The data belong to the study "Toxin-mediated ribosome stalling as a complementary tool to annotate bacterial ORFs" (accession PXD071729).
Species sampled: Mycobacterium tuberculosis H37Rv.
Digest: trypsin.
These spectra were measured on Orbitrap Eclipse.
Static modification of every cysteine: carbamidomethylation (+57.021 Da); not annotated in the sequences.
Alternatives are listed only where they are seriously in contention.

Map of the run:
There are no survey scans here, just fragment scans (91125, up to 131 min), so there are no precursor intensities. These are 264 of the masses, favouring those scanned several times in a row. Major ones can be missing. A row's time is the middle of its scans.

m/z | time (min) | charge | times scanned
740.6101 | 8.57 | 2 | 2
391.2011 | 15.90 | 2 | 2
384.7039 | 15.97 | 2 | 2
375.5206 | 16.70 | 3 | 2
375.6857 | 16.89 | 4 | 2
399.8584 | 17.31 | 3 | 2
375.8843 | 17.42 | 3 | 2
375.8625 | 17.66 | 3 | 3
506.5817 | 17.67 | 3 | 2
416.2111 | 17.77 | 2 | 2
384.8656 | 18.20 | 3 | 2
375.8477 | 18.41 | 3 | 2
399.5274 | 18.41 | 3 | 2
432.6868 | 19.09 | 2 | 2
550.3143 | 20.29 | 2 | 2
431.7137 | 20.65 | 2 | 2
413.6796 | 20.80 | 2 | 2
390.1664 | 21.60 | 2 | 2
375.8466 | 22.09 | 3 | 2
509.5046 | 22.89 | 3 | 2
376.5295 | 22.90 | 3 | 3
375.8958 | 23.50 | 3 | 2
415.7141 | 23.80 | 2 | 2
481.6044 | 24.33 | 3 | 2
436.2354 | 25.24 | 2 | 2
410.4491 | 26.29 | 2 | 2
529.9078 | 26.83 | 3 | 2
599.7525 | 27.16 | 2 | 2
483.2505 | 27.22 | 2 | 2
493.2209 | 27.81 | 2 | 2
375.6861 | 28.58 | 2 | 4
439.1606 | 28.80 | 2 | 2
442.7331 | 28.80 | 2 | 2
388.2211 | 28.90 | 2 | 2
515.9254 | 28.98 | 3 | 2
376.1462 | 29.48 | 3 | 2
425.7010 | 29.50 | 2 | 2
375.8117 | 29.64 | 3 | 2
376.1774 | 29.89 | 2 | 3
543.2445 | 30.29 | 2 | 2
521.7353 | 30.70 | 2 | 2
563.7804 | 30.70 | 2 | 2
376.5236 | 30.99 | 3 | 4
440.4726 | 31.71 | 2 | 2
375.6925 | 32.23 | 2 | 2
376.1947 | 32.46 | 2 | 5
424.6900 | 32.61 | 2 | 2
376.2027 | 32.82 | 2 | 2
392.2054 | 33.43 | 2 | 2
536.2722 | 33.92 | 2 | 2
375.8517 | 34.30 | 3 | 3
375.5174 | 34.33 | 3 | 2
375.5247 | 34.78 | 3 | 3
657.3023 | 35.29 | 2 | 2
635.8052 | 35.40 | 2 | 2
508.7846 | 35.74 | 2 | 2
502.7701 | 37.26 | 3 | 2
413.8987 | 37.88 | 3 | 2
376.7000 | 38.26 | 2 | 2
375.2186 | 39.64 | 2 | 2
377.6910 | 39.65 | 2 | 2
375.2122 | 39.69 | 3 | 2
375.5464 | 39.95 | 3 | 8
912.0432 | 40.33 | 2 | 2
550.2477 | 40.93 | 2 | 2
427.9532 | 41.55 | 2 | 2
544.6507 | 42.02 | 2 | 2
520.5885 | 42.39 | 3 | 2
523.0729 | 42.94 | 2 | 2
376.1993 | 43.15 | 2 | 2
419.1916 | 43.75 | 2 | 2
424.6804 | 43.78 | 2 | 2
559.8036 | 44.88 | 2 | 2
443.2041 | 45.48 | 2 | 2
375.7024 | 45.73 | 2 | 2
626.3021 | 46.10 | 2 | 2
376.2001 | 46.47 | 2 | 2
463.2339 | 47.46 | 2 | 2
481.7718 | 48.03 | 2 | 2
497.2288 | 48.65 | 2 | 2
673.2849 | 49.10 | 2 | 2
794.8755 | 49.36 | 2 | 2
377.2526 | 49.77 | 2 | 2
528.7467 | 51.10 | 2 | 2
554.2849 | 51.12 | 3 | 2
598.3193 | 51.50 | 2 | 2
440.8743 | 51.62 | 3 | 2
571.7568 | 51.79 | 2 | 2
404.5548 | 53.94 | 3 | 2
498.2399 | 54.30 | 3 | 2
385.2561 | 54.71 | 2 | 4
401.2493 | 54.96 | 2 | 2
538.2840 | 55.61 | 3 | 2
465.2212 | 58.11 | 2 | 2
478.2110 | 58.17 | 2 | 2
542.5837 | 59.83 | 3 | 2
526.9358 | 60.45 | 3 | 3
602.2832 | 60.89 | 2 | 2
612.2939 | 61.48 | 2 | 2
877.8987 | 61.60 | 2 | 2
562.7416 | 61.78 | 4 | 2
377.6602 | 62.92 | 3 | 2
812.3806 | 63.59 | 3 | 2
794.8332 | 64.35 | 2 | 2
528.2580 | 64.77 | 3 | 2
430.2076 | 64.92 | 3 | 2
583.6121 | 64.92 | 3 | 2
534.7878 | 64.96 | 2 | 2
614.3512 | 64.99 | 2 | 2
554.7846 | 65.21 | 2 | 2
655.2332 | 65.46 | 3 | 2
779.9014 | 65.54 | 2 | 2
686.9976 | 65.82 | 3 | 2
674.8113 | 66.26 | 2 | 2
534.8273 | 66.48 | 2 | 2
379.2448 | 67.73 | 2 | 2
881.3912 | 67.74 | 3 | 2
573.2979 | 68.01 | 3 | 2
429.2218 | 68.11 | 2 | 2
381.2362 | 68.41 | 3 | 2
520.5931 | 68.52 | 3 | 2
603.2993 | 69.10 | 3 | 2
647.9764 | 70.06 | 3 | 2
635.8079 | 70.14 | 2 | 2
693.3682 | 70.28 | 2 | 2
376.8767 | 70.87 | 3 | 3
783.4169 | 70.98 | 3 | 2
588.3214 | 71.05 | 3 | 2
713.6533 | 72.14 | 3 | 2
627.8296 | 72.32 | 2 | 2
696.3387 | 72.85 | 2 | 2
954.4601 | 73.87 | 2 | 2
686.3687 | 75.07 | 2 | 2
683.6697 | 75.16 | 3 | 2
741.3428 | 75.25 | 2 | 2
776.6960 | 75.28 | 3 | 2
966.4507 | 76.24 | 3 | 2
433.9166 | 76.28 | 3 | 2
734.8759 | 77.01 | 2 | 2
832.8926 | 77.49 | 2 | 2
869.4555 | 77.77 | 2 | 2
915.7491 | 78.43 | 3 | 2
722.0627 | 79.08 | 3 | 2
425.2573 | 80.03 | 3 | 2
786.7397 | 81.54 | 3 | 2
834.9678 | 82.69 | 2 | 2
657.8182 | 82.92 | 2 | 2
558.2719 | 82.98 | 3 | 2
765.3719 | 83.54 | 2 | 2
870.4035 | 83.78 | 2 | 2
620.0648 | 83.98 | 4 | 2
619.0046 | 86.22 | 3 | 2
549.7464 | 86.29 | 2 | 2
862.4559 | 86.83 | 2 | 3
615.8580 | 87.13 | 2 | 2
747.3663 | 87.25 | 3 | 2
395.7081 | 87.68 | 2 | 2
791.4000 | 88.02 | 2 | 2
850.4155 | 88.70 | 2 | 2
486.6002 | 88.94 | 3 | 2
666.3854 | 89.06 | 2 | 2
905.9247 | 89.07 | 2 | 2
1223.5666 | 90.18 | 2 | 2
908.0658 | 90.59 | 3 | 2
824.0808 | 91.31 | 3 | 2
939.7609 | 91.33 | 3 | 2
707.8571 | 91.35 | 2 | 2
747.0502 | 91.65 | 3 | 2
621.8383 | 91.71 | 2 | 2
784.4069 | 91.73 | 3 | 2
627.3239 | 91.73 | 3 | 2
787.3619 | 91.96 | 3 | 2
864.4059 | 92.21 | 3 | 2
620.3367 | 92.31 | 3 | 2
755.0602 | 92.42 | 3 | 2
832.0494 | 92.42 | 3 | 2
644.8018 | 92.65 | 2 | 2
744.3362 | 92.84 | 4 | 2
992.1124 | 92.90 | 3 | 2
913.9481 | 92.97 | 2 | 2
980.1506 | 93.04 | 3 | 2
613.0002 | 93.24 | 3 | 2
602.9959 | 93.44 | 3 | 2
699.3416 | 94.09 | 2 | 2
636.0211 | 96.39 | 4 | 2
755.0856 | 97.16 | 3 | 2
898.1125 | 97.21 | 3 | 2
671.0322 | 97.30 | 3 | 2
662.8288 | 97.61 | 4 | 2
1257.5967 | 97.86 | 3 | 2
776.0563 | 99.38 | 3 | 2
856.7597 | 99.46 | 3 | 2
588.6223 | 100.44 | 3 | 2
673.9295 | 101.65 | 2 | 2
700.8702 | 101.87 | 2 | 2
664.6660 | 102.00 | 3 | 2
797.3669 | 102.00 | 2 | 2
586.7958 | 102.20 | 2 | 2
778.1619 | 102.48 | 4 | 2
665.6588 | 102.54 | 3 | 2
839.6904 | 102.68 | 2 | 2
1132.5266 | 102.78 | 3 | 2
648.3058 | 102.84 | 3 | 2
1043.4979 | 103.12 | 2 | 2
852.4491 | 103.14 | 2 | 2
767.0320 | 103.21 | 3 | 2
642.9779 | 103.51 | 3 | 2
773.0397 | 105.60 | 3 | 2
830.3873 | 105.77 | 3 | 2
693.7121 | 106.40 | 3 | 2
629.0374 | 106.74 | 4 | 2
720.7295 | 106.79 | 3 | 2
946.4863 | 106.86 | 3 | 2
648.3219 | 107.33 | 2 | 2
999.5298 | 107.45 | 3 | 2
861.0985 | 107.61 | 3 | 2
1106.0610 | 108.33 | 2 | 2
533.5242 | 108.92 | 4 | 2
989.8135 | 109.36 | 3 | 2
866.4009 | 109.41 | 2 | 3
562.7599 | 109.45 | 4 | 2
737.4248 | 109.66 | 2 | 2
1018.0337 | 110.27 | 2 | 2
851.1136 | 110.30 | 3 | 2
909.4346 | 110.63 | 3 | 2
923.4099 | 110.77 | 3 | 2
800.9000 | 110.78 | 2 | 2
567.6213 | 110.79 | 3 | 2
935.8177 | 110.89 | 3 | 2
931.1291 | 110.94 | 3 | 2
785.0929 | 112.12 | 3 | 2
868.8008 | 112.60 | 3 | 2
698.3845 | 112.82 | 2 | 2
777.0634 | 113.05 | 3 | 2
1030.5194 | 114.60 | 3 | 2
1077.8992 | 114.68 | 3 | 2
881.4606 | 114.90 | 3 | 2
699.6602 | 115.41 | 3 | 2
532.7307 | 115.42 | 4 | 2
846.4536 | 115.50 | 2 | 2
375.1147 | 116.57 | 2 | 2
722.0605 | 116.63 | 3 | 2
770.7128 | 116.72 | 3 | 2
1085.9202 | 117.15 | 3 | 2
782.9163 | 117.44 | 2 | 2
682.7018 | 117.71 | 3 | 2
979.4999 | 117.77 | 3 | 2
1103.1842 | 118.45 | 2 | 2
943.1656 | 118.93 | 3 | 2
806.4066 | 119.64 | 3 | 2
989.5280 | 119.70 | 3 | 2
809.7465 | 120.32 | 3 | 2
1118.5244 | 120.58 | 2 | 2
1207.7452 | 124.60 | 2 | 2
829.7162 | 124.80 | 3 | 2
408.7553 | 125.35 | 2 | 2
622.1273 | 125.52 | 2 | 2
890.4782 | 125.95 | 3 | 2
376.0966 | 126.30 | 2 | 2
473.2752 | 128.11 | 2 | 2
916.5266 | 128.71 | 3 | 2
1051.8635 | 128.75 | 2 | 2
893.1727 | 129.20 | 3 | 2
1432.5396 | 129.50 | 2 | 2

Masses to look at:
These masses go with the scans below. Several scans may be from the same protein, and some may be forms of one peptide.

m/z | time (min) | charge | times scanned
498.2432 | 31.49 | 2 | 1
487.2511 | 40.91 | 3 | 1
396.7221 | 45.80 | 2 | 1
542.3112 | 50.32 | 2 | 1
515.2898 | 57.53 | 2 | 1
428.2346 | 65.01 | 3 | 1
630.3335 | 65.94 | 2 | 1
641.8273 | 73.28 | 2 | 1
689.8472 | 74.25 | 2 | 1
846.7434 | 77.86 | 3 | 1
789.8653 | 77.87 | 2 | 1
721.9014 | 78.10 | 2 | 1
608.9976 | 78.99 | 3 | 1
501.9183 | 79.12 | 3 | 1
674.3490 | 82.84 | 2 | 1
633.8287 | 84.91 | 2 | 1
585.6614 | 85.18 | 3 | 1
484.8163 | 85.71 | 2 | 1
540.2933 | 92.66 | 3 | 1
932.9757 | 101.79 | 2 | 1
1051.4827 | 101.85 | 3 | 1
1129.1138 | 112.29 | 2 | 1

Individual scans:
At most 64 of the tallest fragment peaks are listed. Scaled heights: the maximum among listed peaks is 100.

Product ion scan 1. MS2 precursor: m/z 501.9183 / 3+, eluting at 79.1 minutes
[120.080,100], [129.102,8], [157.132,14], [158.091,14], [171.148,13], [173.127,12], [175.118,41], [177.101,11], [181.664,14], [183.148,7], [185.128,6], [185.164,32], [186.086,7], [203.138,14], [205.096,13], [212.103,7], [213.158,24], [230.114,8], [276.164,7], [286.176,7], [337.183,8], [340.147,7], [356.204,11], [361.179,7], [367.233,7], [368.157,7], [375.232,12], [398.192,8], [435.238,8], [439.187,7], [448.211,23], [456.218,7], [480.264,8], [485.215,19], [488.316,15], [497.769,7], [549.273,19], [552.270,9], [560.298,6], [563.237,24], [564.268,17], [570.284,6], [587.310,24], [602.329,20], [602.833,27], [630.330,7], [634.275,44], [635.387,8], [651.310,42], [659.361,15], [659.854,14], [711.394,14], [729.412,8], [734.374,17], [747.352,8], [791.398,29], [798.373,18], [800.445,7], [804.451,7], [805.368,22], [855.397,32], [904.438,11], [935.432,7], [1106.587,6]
Proposed sequence: NAAGAALTSLADSADR (0.99)
Protein: Transcriptional regulator Rv0485 (Rv0485, P9WKV1)
Labelled peaks:
- 158.091: a2
- 175.118: y1
- 186.086: b2
- 286.176: int. ALT
- 361.179: y3
- 368.157: b5-NH3
- 439.187: b6-NH3
- 448.211: y4
- 456.218: b6
- 552.270: b7-NH3
- 563.237: y5
- 634.275: y6
- 651.310: y14-NH3^2
- 747.352: y7
- 935.432: y9

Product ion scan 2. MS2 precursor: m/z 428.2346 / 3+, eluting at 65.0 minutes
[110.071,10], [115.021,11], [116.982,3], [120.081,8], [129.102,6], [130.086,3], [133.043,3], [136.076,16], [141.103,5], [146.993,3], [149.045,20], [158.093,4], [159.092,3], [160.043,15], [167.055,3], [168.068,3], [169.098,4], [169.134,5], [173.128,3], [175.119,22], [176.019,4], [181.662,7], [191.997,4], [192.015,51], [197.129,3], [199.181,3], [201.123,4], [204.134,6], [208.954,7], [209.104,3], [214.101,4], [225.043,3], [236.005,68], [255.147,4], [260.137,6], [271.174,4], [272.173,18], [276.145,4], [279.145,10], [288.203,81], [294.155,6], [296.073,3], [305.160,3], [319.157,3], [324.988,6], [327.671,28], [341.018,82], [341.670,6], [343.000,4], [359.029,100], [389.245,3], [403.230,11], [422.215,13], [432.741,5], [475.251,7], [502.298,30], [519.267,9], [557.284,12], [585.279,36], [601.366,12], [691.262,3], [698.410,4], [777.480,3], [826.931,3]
Proposed sequence: GVHAGYPVVDIR (0.99)
Protein: Elongation factor G-like protein (Rv0120c, P9WNM9) (or a close relative)
Labelled peaks:
- 110.071: imm H
- 129.102: a2
- 136.076: imm Y
- 158.093: y1-NH3
- 175.119: y1
- 271.174: y2-NH3
- 276.145: b3-H2O
- 288.203: y2
- 294.155: b3
- 341.670: b7^2
- 403.230: y3
- 422.215: b5
- 502.298: y4
- 557.284: a6
- 585.279: b6
- 601.366: y5

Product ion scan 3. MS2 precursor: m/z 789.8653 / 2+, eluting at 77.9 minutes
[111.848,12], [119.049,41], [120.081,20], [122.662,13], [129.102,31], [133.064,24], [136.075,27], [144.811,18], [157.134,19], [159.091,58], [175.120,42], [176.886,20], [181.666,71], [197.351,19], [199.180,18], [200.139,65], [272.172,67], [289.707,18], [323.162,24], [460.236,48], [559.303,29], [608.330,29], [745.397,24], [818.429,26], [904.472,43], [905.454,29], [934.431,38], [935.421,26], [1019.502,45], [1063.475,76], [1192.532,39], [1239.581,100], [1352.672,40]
Proposed sequence: SLWQECSQVGMPR as its M+1 isotope (0.99)
Protein: Elongation factor G-like protein (Rv0120c, P9WNM9) (or a close relative)
Labelled peaks:
- 159.091: imm W
- 175.120: y1
- 272.172: y2
- 460.236: y4
- 559.303: y5
- 934.431: y8
- 1063.475: y9

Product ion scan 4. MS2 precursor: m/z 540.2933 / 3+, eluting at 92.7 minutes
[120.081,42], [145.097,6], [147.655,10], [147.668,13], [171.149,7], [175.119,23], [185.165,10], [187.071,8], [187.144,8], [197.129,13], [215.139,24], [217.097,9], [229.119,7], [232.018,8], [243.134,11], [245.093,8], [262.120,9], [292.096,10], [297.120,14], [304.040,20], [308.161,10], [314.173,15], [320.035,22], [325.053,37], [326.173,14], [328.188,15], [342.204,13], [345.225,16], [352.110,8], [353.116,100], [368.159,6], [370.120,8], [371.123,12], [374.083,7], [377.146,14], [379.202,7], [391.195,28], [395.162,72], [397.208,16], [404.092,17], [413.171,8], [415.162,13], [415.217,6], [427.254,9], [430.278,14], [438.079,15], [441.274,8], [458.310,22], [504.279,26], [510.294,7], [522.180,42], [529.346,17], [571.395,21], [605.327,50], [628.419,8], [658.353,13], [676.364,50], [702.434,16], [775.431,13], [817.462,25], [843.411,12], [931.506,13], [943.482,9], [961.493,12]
Proposed sequence: VITCTSAEQVVAALR as its M+1 isotope (0.75)
Protein: UDP-N-acetylenolpyruvoylglucosamine reductase (murB, P9WJL9), if the peptide is right
Labelled peaks:
- 175.119: y1
- 185.165: a2
- 430.278: y4
- 529.346: y5
- 628.419: y6

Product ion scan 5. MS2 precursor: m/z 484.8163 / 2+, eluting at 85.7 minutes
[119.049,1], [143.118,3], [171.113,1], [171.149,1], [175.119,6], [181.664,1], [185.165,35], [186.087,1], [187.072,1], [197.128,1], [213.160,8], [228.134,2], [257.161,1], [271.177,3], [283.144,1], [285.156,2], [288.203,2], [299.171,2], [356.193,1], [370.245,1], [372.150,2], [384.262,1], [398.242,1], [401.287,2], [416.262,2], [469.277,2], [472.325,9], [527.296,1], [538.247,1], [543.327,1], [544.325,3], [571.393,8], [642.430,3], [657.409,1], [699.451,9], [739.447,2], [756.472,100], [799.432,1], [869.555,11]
Proposed sequence: VLGGAVALLR (0.99)
Protein: Transcriptional regulator Rv0485 (Rv0485, P9WKV1)
Labelled peaks:
- 143.118: int. LG-CO
- 171.113: int. LG
- 175.119: y1
- 185.165: a2
- 186.087: int. GGA
- 213.160: b2
- 228.134: int. LGG
- 271.177: y2-NH3
- 285.156: int. GGAV
- 288.203: y2
- 299.171: int. LGGA
- 370.245: a5
- 384.262: y3-NH3
- 398.242: b5
- 401.287: y3
- 472.325: y4
- 571.393: y5
- 642.430: y6
- 699.451: y7
- 739.447: y8-NH3
- 756.472: y8
- 869.555: y9

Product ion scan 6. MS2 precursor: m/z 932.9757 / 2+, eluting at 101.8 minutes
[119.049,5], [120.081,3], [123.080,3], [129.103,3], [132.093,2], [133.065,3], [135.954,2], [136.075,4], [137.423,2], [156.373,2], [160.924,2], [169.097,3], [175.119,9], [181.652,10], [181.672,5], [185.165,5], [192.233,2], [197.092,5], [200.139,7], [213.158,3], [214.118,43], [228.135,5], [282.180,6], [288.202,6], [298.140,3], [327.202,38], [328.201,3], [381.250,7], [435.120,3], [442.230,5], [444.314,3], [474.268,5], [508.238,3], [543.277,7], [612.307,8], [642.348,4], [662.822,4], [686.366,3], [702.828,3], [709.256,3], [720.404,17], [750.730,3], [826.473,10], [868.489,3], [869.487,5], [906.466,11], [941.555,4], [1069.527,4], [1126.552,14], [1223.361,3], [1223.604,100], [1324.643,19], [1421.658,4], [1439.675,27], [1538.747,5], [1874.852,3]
Proposed sequence: VNLVDTPGYADFVGELR (0.99)
Protein: Elongation factor G-like protein (Rv0120c, P9WNM9) (or a close relative)
Labelled peaks:
- 120.081: imm F
- 136.075: imm Y
- 175.119: y1
- 185.165: int. LV-CO
- 197.092: b2-NH3
- 200.139: int. NL-CO
- 213.158: int. LV
- 214.118: b2
- 228.135: int. NL
- 288.202: y2
- 327.202: b3
- 442.230: int. NLVD
- 474.268: y4
- 612.307: y11^2
- 642.348: b6
- 720.404: y6
- 906.466: y8
- 1069.527: y9
- 1126.552: y10
- 1223.604: y11
- 1324.643: y12
- 1421.658: y13-H2O
- 1439.675: y13
- 1538.747: y14

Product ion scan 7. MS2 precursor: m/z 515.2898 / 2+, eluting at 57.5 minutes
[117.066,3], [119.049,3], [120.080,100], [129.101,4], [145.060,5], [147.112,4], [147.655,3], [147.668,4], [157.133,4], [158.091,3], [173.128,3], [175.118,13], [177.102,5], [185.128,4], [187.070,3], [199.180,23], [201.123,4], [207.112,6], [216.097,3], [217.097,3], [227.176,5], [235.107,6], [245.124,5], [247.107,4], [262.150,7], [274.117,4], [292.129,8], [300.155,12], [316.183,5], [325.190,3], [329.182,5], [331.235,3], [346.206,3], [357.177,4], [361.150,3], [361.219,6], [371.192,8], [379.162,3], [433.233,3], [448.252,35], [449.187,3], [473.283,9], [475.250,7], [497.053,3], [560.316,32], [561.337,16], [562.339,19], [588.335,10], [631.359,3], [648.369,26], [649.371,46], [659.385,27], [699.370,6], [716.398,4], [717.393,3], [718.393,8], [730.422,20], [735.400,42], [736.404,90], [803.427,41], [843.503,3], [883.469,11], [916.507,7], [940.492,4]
Proposed sequence: ADLAVSGAIGR (0.99)
Protein: Transcriptional regulator Rv0485 (Rv0485, P9WKV1)
Labelled peaks:
- 158.091: y1-NH3
- 175.118: y1
- 187.070: b2
- 300.155: b3
- 371.192: b4
- 473.283: y5
- 560.316: y6
- 659.385: y7
- 730.422: y8
- 843.503: y9

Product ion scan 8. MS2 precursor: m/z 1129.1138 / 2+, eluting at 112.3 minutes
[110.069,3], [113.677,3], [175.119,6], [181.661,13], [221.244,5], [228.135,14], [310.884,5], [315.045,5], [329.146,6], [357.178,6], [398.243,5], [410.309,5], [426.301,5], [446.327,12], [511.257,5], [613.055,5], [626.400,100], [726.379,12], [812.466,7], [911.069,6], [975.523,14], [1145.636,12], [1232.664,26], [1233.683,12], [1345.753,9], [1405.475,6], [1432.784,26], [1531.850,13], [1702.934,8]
Proposed sequence: VQEAGAGIVSLSGLYADPLGALR (0.99)
Protein: Transcriptional regulator Rv0485 (Rv0485, P9WKV1)
Labelled peaks:
- 175.119: y1
- 228.135: b2
- 329.146: int. QEA
- 357.178: b3
- 626.400: y6
- 726.379: b8
- 812.466: y8
- 975.523: y9
- 1145.636: y11
- 1232.664: y12
- 1345.753: y13
- 1432.784: y14
- 1531.850: y15

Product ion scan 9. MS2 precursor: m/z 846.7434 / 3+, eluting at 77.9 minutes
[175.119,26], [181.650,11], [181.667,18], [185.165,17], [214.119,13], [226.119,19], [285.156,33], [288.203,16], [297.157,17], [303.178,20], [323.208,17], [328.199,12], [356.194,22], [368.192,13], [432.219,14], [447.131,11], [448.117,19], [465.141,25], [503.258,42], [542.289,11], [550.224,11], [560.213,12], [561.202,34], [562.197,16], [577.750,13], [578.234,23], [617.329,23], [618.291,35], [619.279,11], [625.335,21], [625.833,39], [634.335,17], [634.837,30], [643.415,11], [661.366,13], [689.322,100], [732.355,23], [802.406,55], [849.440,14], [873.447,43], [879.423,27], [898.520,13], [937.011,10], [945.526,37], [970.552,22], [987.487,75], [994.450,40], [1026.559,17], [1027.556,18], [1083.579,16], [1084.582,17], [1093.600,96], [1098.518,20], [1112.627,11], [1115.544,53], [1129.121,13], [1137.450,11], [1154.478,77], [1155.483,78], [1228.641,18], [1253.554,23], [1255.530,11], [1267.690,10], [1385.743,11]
Proposed sequence: VLSRPGSVTEGTTVCDFDEAEIR (0.90)
Protein: Elongation factor G-like protein (Rv0120c, P9WNM9) (or a close relative)
Labelled peaks:
- 175.119: y1
- 185.165: a2
- 288.203: y2
- 542.289: b11^2
- 577.750: y9^2
- 617.329: y5
- 634.335: b13-H2O^2
- 634.837: b13-NH3^2
- 732.355: y6
- 879.423: y7
- 994.450: y8
- 1026.559: b10
- 1027.556: b10 isotope
- 1083.579: b11
- 1084.582: b11 isotope
- 1137.450: y9-NH3
- 1154.478: y9
- 1155.483: y9 isotope
- 1253.554: y10

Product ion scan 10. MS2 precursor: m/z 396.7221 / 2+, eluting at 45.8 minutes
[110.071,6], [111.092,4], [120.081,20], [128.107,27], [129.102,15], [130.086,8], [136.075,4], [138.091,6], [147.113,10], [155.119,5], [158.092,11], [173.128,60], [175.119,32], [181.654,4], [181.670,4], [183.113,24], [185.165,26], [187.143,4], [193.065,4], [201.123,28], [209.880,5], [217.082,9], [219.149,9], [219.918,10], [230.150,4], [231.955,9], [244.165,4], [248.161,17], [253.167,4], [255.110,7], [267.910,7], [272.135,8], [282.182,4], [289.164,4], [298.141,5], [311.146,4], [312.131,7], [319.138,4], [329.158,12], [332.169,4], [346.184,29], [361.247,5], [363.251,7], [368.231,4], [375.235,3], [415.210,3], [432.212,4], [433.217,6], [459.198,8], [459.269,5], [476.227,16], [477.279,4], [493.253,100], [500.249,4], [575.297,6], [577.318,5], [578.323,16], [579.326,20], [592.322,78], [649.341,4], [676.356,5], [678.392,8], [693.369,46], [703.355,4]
Proposed sequence: VTVFGNR (0.99)
Protein: Transcriptional regulator Rv0485 (Rv0485, P9WKV1)
Labelled peaks:
- 120.081: imm F
- 158.092: y1-NH3
- 173.128: a2
- 175.119: y1
- 183.113: b2-H2O
- 201.123: b2
- 272.135: y2-NH3
- 282.182: b3-H2O
- 289.164: y2
- 319.138: int. FGN
- 329.158: y3-NH3
- 346.184: y3
- 476.227: y4-NH3
- 493.253: y4
- 575.297: y5-NH3
- 592.322: y5
- 693.369: y6

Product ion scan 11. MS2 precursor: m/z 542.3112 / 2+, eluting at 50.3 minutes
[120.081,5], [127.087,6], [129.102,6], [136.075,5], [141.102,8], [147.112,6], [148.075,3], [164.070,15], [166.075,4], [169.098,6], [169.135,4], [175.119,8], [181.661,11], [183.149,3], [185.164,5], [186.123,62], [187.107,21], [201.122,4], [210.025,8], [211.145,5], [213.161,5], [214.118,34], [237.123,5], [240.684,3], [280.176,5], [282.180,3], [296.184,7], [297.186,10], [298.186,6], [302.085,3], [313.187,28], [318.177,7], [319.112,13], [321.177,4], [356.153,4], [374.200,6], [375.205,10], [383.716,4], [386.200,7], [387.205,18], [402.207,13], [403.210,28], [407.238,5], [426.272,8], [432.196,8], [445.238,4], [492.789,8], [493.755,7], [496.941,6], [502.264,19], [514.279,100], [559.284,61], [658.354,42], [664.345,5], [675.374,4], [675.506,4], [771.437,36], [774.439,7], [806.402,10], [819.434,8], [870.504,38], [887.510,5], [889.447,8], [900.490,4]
Proposed sequence: NVVLVGPSGGGK (0.99)
Protein: Elongation factor G-like protein (Rv0120c, P9WNM9) (or a close relative)
Labelled peaks:
- 129.102: y1-H2O
- 147.112: y1
- 185.164: int. VL-CO
- 186.123: a2
- 187.107: y2-NH3
- 213.161: int. VL
- 214.118: b2
- 313.187: b3
- 318.177: y4
- 426.272: b4
- 502.264: y6
- 559.284: y7
- 658.354: y8
- 771.437: y9
- 870.504: y10

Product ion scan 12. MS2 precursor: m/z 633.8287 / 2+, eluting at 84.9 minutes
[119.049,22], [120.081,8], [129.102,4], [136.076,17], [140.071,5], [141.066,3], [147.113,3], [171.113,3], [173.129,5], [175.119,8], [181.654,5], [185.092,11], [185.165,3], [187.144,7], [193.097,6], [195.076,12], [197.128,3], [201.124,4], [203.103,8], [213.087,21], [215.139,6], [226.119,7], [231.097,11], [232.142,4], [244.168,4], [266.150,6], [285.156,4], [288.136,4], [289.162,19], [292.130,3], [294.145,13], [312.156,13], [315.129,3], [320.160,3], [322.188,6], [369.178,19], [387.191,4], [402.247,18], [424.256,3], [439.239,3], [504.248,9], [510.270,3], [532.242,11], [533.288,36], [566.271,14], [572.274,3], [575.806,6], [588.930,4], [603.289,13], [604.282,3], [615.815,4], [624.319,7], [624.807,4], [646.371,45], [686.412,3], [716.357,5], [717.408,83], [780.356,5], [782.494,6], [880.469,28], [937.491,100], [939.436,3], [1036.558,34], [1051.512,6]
Proposed sequence: ETVGYALMIGGR (0.99)
Protein: Transcriptional regulator Rv0485 (Rv0485, P9WKV1)
Labelled peaks:
- 136.076: imm Y
- 171.113: int. IG
- 173.129: int. TV-CO
- 175.119: y1
- 201.124: int. TV
- 203.103: a2
- 213.087: b2-H2O
- 231.097: b2
- 232.142: y2
- 289.162: y3
- 292.130: int. GYA
- 312.156: b3-H2O
- 320.160: int. VGY
- 369.178: b4-H2O
- 387.191: b4
- 402.247: y4
- 510.270: y10-NH3^2
- 532.242: b5-H2O
- 533.288: y5
- 646.371: y6
- 716.357: b7-H2O
- 717.408: y7
- 880.469: y8
- 937.491: y9
- 1036.558: y10

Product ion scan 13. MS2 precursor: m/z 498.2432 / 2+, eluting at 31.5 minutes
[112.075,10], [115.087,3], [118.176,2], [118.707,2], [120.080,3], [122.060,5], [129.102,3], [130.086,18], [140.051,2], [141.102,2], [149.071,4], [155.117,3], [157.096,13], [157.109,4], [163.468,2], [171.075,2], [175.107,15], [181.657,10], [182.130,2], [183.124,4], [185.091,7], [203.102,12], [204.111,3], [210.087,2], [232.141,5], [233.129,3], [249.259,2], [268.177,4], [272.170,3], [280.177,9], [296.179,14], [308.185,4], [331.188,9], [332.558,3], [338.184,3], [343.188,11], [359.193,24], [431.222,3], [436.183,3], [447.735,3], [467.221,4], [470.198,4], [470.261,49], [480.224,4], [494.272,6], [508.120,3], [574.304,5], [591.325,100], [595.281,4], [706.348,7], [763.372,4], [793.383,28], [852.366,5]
Proposed sequence: TTSDPYVGR (0.99)
Protein: Elongation factor G-like protein (Rv0120c, P9WNM9) (or a close relative)
Labelled peaks:
- 129.102: int. VG-CO
- 157.096: int. VG
- 157.109: y1-H2O
- 175.107: a2
- 185.091: b2-H2O
- 203.102: b2
- 232.141: y2
- 494.272: y4
- 574.304: y5-NH3
- 591.325: y5
- 706.348: y6
- 793.383: y7

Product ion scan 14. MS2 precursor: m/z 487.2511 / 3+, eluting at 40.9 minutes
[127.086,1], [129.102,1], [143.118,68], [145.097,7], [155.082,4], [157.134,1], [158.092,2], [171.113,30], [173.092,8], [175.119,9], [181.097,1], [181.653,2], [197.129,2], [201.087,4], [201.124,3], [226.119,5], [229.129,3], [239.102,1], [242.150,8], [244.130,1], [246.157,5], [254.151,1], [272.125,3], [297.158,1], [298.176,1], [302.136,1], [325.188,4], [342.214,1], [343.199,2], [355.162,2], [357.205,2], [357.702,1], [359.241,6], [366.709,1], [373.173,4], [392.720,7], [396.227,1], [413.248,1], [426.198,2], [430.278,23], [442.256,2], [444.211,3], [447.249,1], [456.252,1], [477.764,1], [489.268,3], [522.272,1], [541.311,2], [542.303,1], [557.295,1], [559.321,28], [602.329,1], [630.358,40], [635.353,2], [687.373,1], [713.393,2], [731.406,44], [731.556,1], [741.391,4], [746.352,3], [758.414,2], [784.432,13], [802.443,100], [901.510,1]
Proposed sequence: ELAEEAGQAEAIAR as its M+2 isotope (0.90)
Protein: Sensor protein KdpD (kdpD, P9WGL3)
Labelled peaks:
- 158.092: y1-NH3
- 175.119: y1
- 229.129: y2-NH3
- 246.157: y2
- 272.125: int. AEA
- 342.214: y3-NH3
- 359.241: y3
- 413.248: y4-NH3
- 430.278: y4
- 541.311: y5-H2O
- 559.321: y5
- 630.358: y6
- 741.391: y7-NH3
- 758.414: y7

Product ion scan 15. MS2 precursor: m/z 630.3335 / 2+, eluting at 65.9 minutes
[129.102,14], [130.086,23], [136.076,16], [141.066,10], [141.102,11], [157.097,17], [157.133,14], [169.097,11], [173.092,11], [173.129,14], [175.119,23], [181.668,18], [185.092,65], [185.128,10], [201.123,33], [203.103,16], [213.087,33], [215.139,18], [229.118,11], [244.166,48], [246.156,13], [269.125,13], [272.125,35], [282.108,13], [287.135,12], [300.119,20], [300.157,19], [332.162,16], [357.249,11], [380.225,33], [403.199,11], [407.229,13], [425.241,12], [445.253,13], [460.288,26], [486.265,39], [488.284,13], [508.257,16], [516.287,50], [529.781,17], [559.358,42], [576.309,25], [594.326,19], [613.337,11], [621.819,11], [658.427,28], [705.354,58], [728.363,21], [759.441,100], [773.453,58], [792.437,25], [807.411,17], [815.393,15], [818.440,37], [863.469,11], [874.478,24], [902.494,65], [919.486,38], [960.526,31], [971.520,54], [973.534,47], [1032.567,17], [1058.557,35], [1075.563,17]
Proposed sequence: GGATAEDVVTLAR (0.99)
Protein: UDP-N-acetylenolpyruvoylglucosamine reductase (murB, P9WJL9)
Labelled peaks:
- 175.119: y1
- 246.156: y2
- 269.125: b4-H2O
- 287.135: b4
- 460.288: y4
- 559.358: y5
- 621.819: p-NH3^2
- 658.427: y6
- 773.453: y7
- 902.494: y8
- 973.534: y9
Likely also present: TTSPDPYAALPK, charge 2, m/z 630.83; its peaks: b2 203.103, y2 244.166, y3 357.249, y7 759.441, y9 971.520, y10 1058.557

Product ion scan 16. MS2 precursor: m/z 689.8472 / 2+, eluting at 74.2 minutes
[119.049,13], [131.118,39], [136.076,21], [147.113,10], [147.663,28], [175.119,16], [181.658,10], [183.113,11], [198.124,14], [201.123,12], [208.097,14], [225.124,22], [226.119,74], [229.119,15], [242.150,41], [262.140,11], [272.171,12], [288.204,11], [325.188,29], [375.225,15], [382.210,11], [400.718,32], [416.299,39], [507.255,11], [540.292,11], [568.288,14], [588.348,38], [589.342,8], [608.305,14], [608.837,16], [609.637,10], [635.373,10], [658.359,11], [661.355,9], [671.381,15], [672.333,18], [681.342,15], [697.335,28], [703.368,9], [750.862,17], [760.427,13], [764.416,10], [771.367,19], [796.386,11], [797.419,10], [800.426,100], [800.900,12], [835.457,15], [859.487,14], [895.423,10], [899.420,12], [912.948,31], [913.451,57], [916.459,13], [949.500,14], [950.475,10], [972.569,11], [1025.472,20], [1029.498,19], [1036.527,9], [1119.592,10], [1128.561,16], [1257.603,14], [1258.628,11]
Proposed sequence: LDNSNAEFILDK (0.90)
Protein: Uncharacterized protein (Rv2336, P95232)
Labelled peaks:
- 147.113: y1
- 201.123: a2
- 229.119: b2
- 262.140: y2
- 375.225: y3
- 635.373: y5
- 764.416: y6
- 835.457: y7
- 949.500: y8
- 1036.527: y9
Likely also present: EDEYPSTAYLQYTSGSTR, charge 3, m/z 689.98; its peaks: y1 175.119, y5 507.255, y6 608.305, y7 771.367, y8 899.420

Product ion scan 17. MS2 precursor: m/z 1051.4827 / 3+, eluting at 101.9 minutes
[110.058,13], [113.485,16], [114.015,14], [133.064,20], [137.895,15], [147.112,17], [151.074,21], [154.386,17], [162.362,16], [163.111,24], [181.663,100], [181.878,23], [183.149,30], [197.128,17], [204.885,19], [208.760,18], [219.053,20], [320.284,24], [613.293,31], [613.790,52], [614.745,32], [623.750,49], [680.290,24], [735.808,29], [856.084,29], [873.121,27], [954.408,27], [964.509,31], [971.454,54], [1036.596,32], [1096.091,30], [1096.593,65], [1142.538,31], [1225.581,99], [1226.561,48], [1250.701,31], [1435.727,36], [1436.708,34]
Proposed sequence: QSGGHGQYGVCDIEVEPLPEGSGFEFLDK as its M+1 isotope (0.60)
Protein: Elongation factor G-like protein (Rv0120c, P9WNM9) (or a close relative), if the peptide is right
Labelled peaks:
- 147.112: y1
- 613.293: y11^2
- 613.790: y11^2 isotope
- 614.745: b12-H2O^2
- 623.750: b12^2
- 680.290: b13^2
- 735.808: b14-H2O^2
- 954.408: b10-NH3
- 1225.581: y11
- 1435.727: y13

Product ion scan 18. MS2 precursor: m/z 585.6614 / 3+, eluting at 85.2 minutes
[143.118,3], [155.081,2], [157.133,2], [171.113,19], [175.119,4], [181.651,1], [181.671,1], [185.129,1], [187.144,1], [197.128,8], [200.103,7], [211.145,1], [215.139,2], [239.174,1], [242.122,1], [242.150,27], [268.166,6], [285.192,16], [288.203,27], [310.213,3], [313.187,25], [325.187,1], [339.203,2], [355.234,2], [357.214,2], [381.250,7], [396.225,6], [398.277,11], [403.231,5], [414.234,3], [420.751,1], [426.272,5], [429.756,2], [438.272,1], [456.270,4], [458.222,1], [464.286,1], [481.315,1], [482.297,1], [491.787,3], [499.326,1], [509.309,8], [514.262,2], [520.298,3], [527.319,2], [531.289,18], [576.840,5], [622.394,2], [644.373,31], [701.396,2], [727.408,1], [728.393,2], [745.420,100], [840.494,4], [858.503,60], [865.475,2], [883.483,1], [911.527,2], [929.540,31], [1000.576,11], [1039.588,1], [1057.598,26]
Proposed sequence: VARAGNQQAKELLAER as its M+1 isotope (0.55)
Protein: Transcriptional regulator Rv0485 (Rv0485, P9WKV1), if the peptide is right
Labelled peaks:
- 143.118: a2
- 171.113: b2
- 175.119: y1
- 420.751: y7-H2O^2
- 429.756: y7^2
- 456.270: y8-H2O^2
- 520.298: y9-H2O^2
- 840.494: y7-H2O
- 858.503: y7
- 911.527: y8-H2O
- 929.540: y8
- 1039.588: y9-H2O
- 1057.598: y9

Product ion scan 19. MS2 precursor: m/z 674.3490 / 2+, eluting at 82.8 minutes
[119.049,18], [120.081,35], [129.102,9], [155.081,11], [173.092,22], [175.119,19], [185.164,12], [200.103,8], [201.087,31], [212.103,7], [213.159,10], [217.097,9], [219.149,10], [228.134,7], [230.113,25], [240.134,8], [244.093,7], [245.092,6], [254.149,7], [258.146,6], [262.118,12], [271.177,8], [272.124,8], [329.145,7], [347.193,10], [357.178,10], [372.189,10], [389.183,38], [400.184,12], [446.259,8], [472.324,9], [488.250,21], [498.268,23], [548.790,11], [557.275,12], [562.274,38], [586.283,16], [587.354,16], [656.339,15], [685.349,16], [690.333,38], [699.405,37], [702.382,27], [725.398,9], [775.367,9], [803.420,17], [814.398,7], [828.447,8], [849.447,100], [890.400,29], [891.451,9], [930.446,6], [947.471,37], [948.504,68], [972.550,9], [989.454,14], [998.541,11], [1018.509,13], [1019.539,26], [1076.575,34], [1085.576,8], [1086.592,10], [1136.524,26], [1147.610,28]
Proposed sequence: AEAGAVFDDVVVR (0.99)
Protein: UDP-N-acetylenolpyruvoylglucosamine reductase (murB, P9WJL9)
Labelled peaks:
- 120.081: imm F
- 173.092: a2
- 175.119: y1
- 200.103: int. AGA
- 201.087: b2
- 228.134: int. GAV
- 272.124: b3
- 329.145: b4
- 372.189: a5
- 400.184: b5
- 472.324: y4
- 587.354: y5
- 685.349: y6-NH3
- 702.382: y6
- 849.447: y7
- 948.504: y8
- 1076.575: y10
- 1147.610: y11

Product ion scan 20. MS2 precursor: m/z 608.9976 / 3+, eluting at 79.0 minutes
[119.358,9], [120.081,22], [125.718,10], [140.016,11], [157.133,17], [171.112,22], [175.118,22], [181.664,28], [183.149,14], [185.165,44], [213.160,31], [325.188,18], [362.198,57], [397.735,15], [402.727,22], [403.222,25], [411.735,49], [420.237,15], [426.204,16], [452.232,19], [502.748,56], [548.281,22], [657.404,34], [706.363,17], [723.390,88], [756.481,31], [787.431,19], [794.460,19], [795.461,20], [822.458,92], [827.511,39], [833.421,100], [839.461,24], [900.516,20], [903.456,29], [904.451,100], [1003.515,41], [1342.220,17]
Proposed sequence: QQRPAAAVVAGDICAIGK (0.90)
Protein: Elongation factor G-like protein (Rv0120c, P9WNM9) (or a close relative)
Labelled peaks:
- 171.112: int. AV
- 362.198: b7^2
- 402.727: b8-H2O^2
- 403.222: b8-NH3^2
- 411.735: b8^2
- 548.281: y5
- 706.363: b7-NH3
- 723.390: b7
- 794.460: a8
- 822.458: b8
- 833.421: y8
- 904.451: y9
- 1003.515: y10

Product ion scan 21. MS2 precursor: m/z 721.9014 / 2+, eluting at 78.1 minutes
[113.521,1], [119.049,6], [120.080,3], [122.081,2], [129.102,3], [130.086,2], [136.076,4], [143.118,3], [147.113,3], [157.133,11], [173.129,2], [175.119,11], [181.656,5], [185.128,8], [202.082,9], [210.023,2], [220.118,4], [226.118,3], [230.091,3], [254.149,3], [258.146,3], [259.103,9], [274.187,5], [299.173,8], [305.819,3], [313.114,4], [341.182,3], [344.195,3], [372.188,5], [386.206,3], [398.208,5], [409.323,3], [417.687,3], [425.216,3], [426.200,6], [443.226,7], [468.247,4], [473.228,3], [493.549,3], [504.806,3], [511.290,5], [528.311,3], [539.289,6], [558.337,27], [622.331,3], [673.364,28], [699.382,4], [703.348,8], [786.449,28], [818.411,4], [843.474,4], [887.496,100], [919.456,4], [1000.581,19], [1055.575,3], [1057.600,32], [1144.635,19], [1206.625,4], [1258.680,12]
Proposed sequence: LANSGITIDGNLVR (0.99)
Protein: UDP-N-acetylenolpyruvoylglucosamine reductase (murB, P9WJL9)
Labelled peaks:
- 157.133: a2
- 175.119: y1
- 185.128: b2
- 202.082: int. NS
- 258.146: int. SGI
- 259.103: int. NSG
- 274.187: y2
- 299.173: b3
- 372.188: int. NSGI
- 386.206: b4
- 425.216: b5-H2O
- 426.200: b5-NH3
- 443.226: b5
- 539.289: b6-NH3
- 558.337: y5
- 673.364: y6
- 786.449: y7
- 887.496: y8
- 1000.581: y9
- 1057.600: y10
- 1144.635: y11
- 1258.680: y12

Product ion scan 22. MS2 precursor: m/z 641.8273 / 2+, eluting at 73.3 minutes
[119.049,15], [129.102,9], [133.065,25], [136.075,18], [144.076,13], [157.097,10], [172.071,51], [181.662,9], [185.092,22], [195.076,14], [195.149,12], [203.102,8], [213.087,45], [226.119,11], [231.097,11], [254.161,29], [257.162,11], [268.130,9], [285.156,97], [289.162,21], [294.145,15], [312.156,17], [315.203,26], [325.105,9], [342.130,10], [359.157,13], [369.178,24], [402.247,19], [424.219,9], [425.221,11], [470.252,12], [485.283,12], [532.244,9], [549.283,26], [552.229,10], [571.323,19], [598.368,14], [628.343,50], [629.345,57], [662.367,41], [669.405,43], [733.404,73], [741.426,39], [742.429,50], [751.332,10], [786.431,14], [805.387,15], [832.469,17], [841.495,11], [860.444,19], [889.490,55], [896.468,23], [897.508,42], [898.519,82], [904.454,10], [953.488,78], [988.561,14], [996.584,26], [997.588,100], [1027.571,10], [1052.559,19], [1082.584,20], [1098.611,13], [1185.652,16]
Compared with scan 12, the neutral mass is about 16.00 Da heavier. Recurring here: that scan's b2, y3 and y4. Moved by the same mass: scan 12's y5 to 549.283, y6 to 662.367, y7 to 733.404, y8 to 896.468, y9 to 953.488.
Proposed sequence: ETVGYALM[Oxidation]IGGR (0.99)
Protein: Transcriptional regulator Rv0485 (Rv0485, P9WKV1)
Labelled peaks:
- 136.075: imm Y
- 203.102: a2
- 213.087: b2-H2O
- 231.097: b2
- 289.162: y3
- 312.156: b3-H2O
- 369.178: b4-H2O
- 402.247: y4
- 485.283: y5-CH4SO
- 532.244: b5-H2O
- 549.283: y5
- 598.368: y6-CH4SO
- 662.367: y6
- 669.405: y7-CH4SO
- 733.404: y7
- 832.469: y8-CH4SO
- 889.490: y9-CH4SO
- 896.468: y8
- 953.488: y9
- 988.561: y10-CH4SO
- 1052.559: y10
Likely also present: NGIVGVIGPNGVGK, charge 2, m/z 640.87; its peaks: b2 172.071, b3 285.156, y6 571.323, y7 628.343, y8 741.426, y11 996.584

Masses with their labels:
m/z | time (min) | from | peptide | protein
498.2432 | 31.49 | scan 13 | TTSDPYVGR | Rv0120c (or a close relative)
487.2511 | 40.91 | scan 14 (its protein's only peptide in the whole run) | ELAEEAGQAEAIAR as its M+2 isotope | kdpD (rests on one peptide)
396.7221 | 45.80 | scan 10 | VTVFGNR | Rv0485
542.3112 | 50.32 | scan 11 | NVVLVGPSGGGK | Rv0120c (or a close relative)
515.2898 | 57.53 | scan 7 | ADLAVSGAIGR | Rv0485
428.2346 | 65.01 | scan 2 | GVHAGYPVVDIR | Rv0120c (or a close relative)
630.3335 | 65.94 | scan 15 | GGATAEDVVTLAR | murB
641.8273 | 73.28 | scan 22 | ETVGYALM[Oxidation]IGGR | Rv0485
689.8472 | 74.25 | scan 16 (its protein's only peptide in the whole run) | LDNSNAEFILDK | Uncharacterized protein (P95232) (rests on one peptide)
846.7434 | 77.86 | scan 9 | VLSRPGSVTEGTTVCDFDEAEIR | Rv0120c (or a close relative)
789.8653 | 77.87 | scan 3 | SLWQECSQVGMPR as its M+1 isotope | Rv0120c (or a close relative)
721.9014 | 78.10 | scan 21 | LANSGITIDGNLVR | murB
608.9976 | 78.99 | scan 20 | QQRPAAAVVAGDICAIGK | Rv0120c (or a close relative)
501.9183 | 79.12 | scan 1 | NAAGAALTSLADSADR | Rv0485
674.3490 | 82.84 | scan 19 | AEAGAVFDDVVVR | murB
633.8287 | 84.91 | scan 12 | ETVGYALMIGGR | Rv0485
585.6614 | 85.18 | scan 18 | VARAGNQQAKELLAER as its M+1 isotope (uncertain) | Rv0485, if the peptide is right
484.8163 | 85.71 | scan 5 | VLGGAVALLR | Rv0485
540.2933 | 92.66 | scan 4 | VITCTSAEQVVAALR as its M+1 isotope (uncertain) | murB, if the peptide is right
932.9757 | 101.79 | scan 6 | VNLVDTPGYADFVGELR | Rv0120c (or a close relative)
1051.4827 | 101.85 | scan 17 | QSGGHGQYGVCDIEVEPLPEGSGFEFLDK as its M+1 isotope (uncertain) | Rv0120c (or a close relative), if the peptide is right
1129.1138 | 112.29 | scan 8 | VQEAGAGIVSLSGLYADPLGALR | Rv0485

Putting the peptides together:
- Scans 1, 5, 7, 8, 10, 12 and 22: 6 peptides of Transcriptional regulator Rv0485 (Rv0485, P9WKV1). These scans cover residues 85-95, 141-156, 243-254, 340-349 and 391-420 of its 438 residues. Scan 18 may belong here too.
- Scans 2, 3, 6, 9, 11, 13 and 20: 7 peptides of Elongation factor G-like protein (Rv0120c, P9WNM9). These scans cover residues 25-36, 49-71, 90-106, 131-143, 322-330, 384-401 and 574-585 of its 714 residues. Each could also come from a close relative. Scan 17 may belong here too.
- Scans 15, 19 and 21: 3 peptides of UDP-N-acetylenolpyruvoylglucosamine reductase (murB, P9WJL9). These scans cover residues 86-112 and 332-344 of its 369 residues. Scan 4 may belong here too.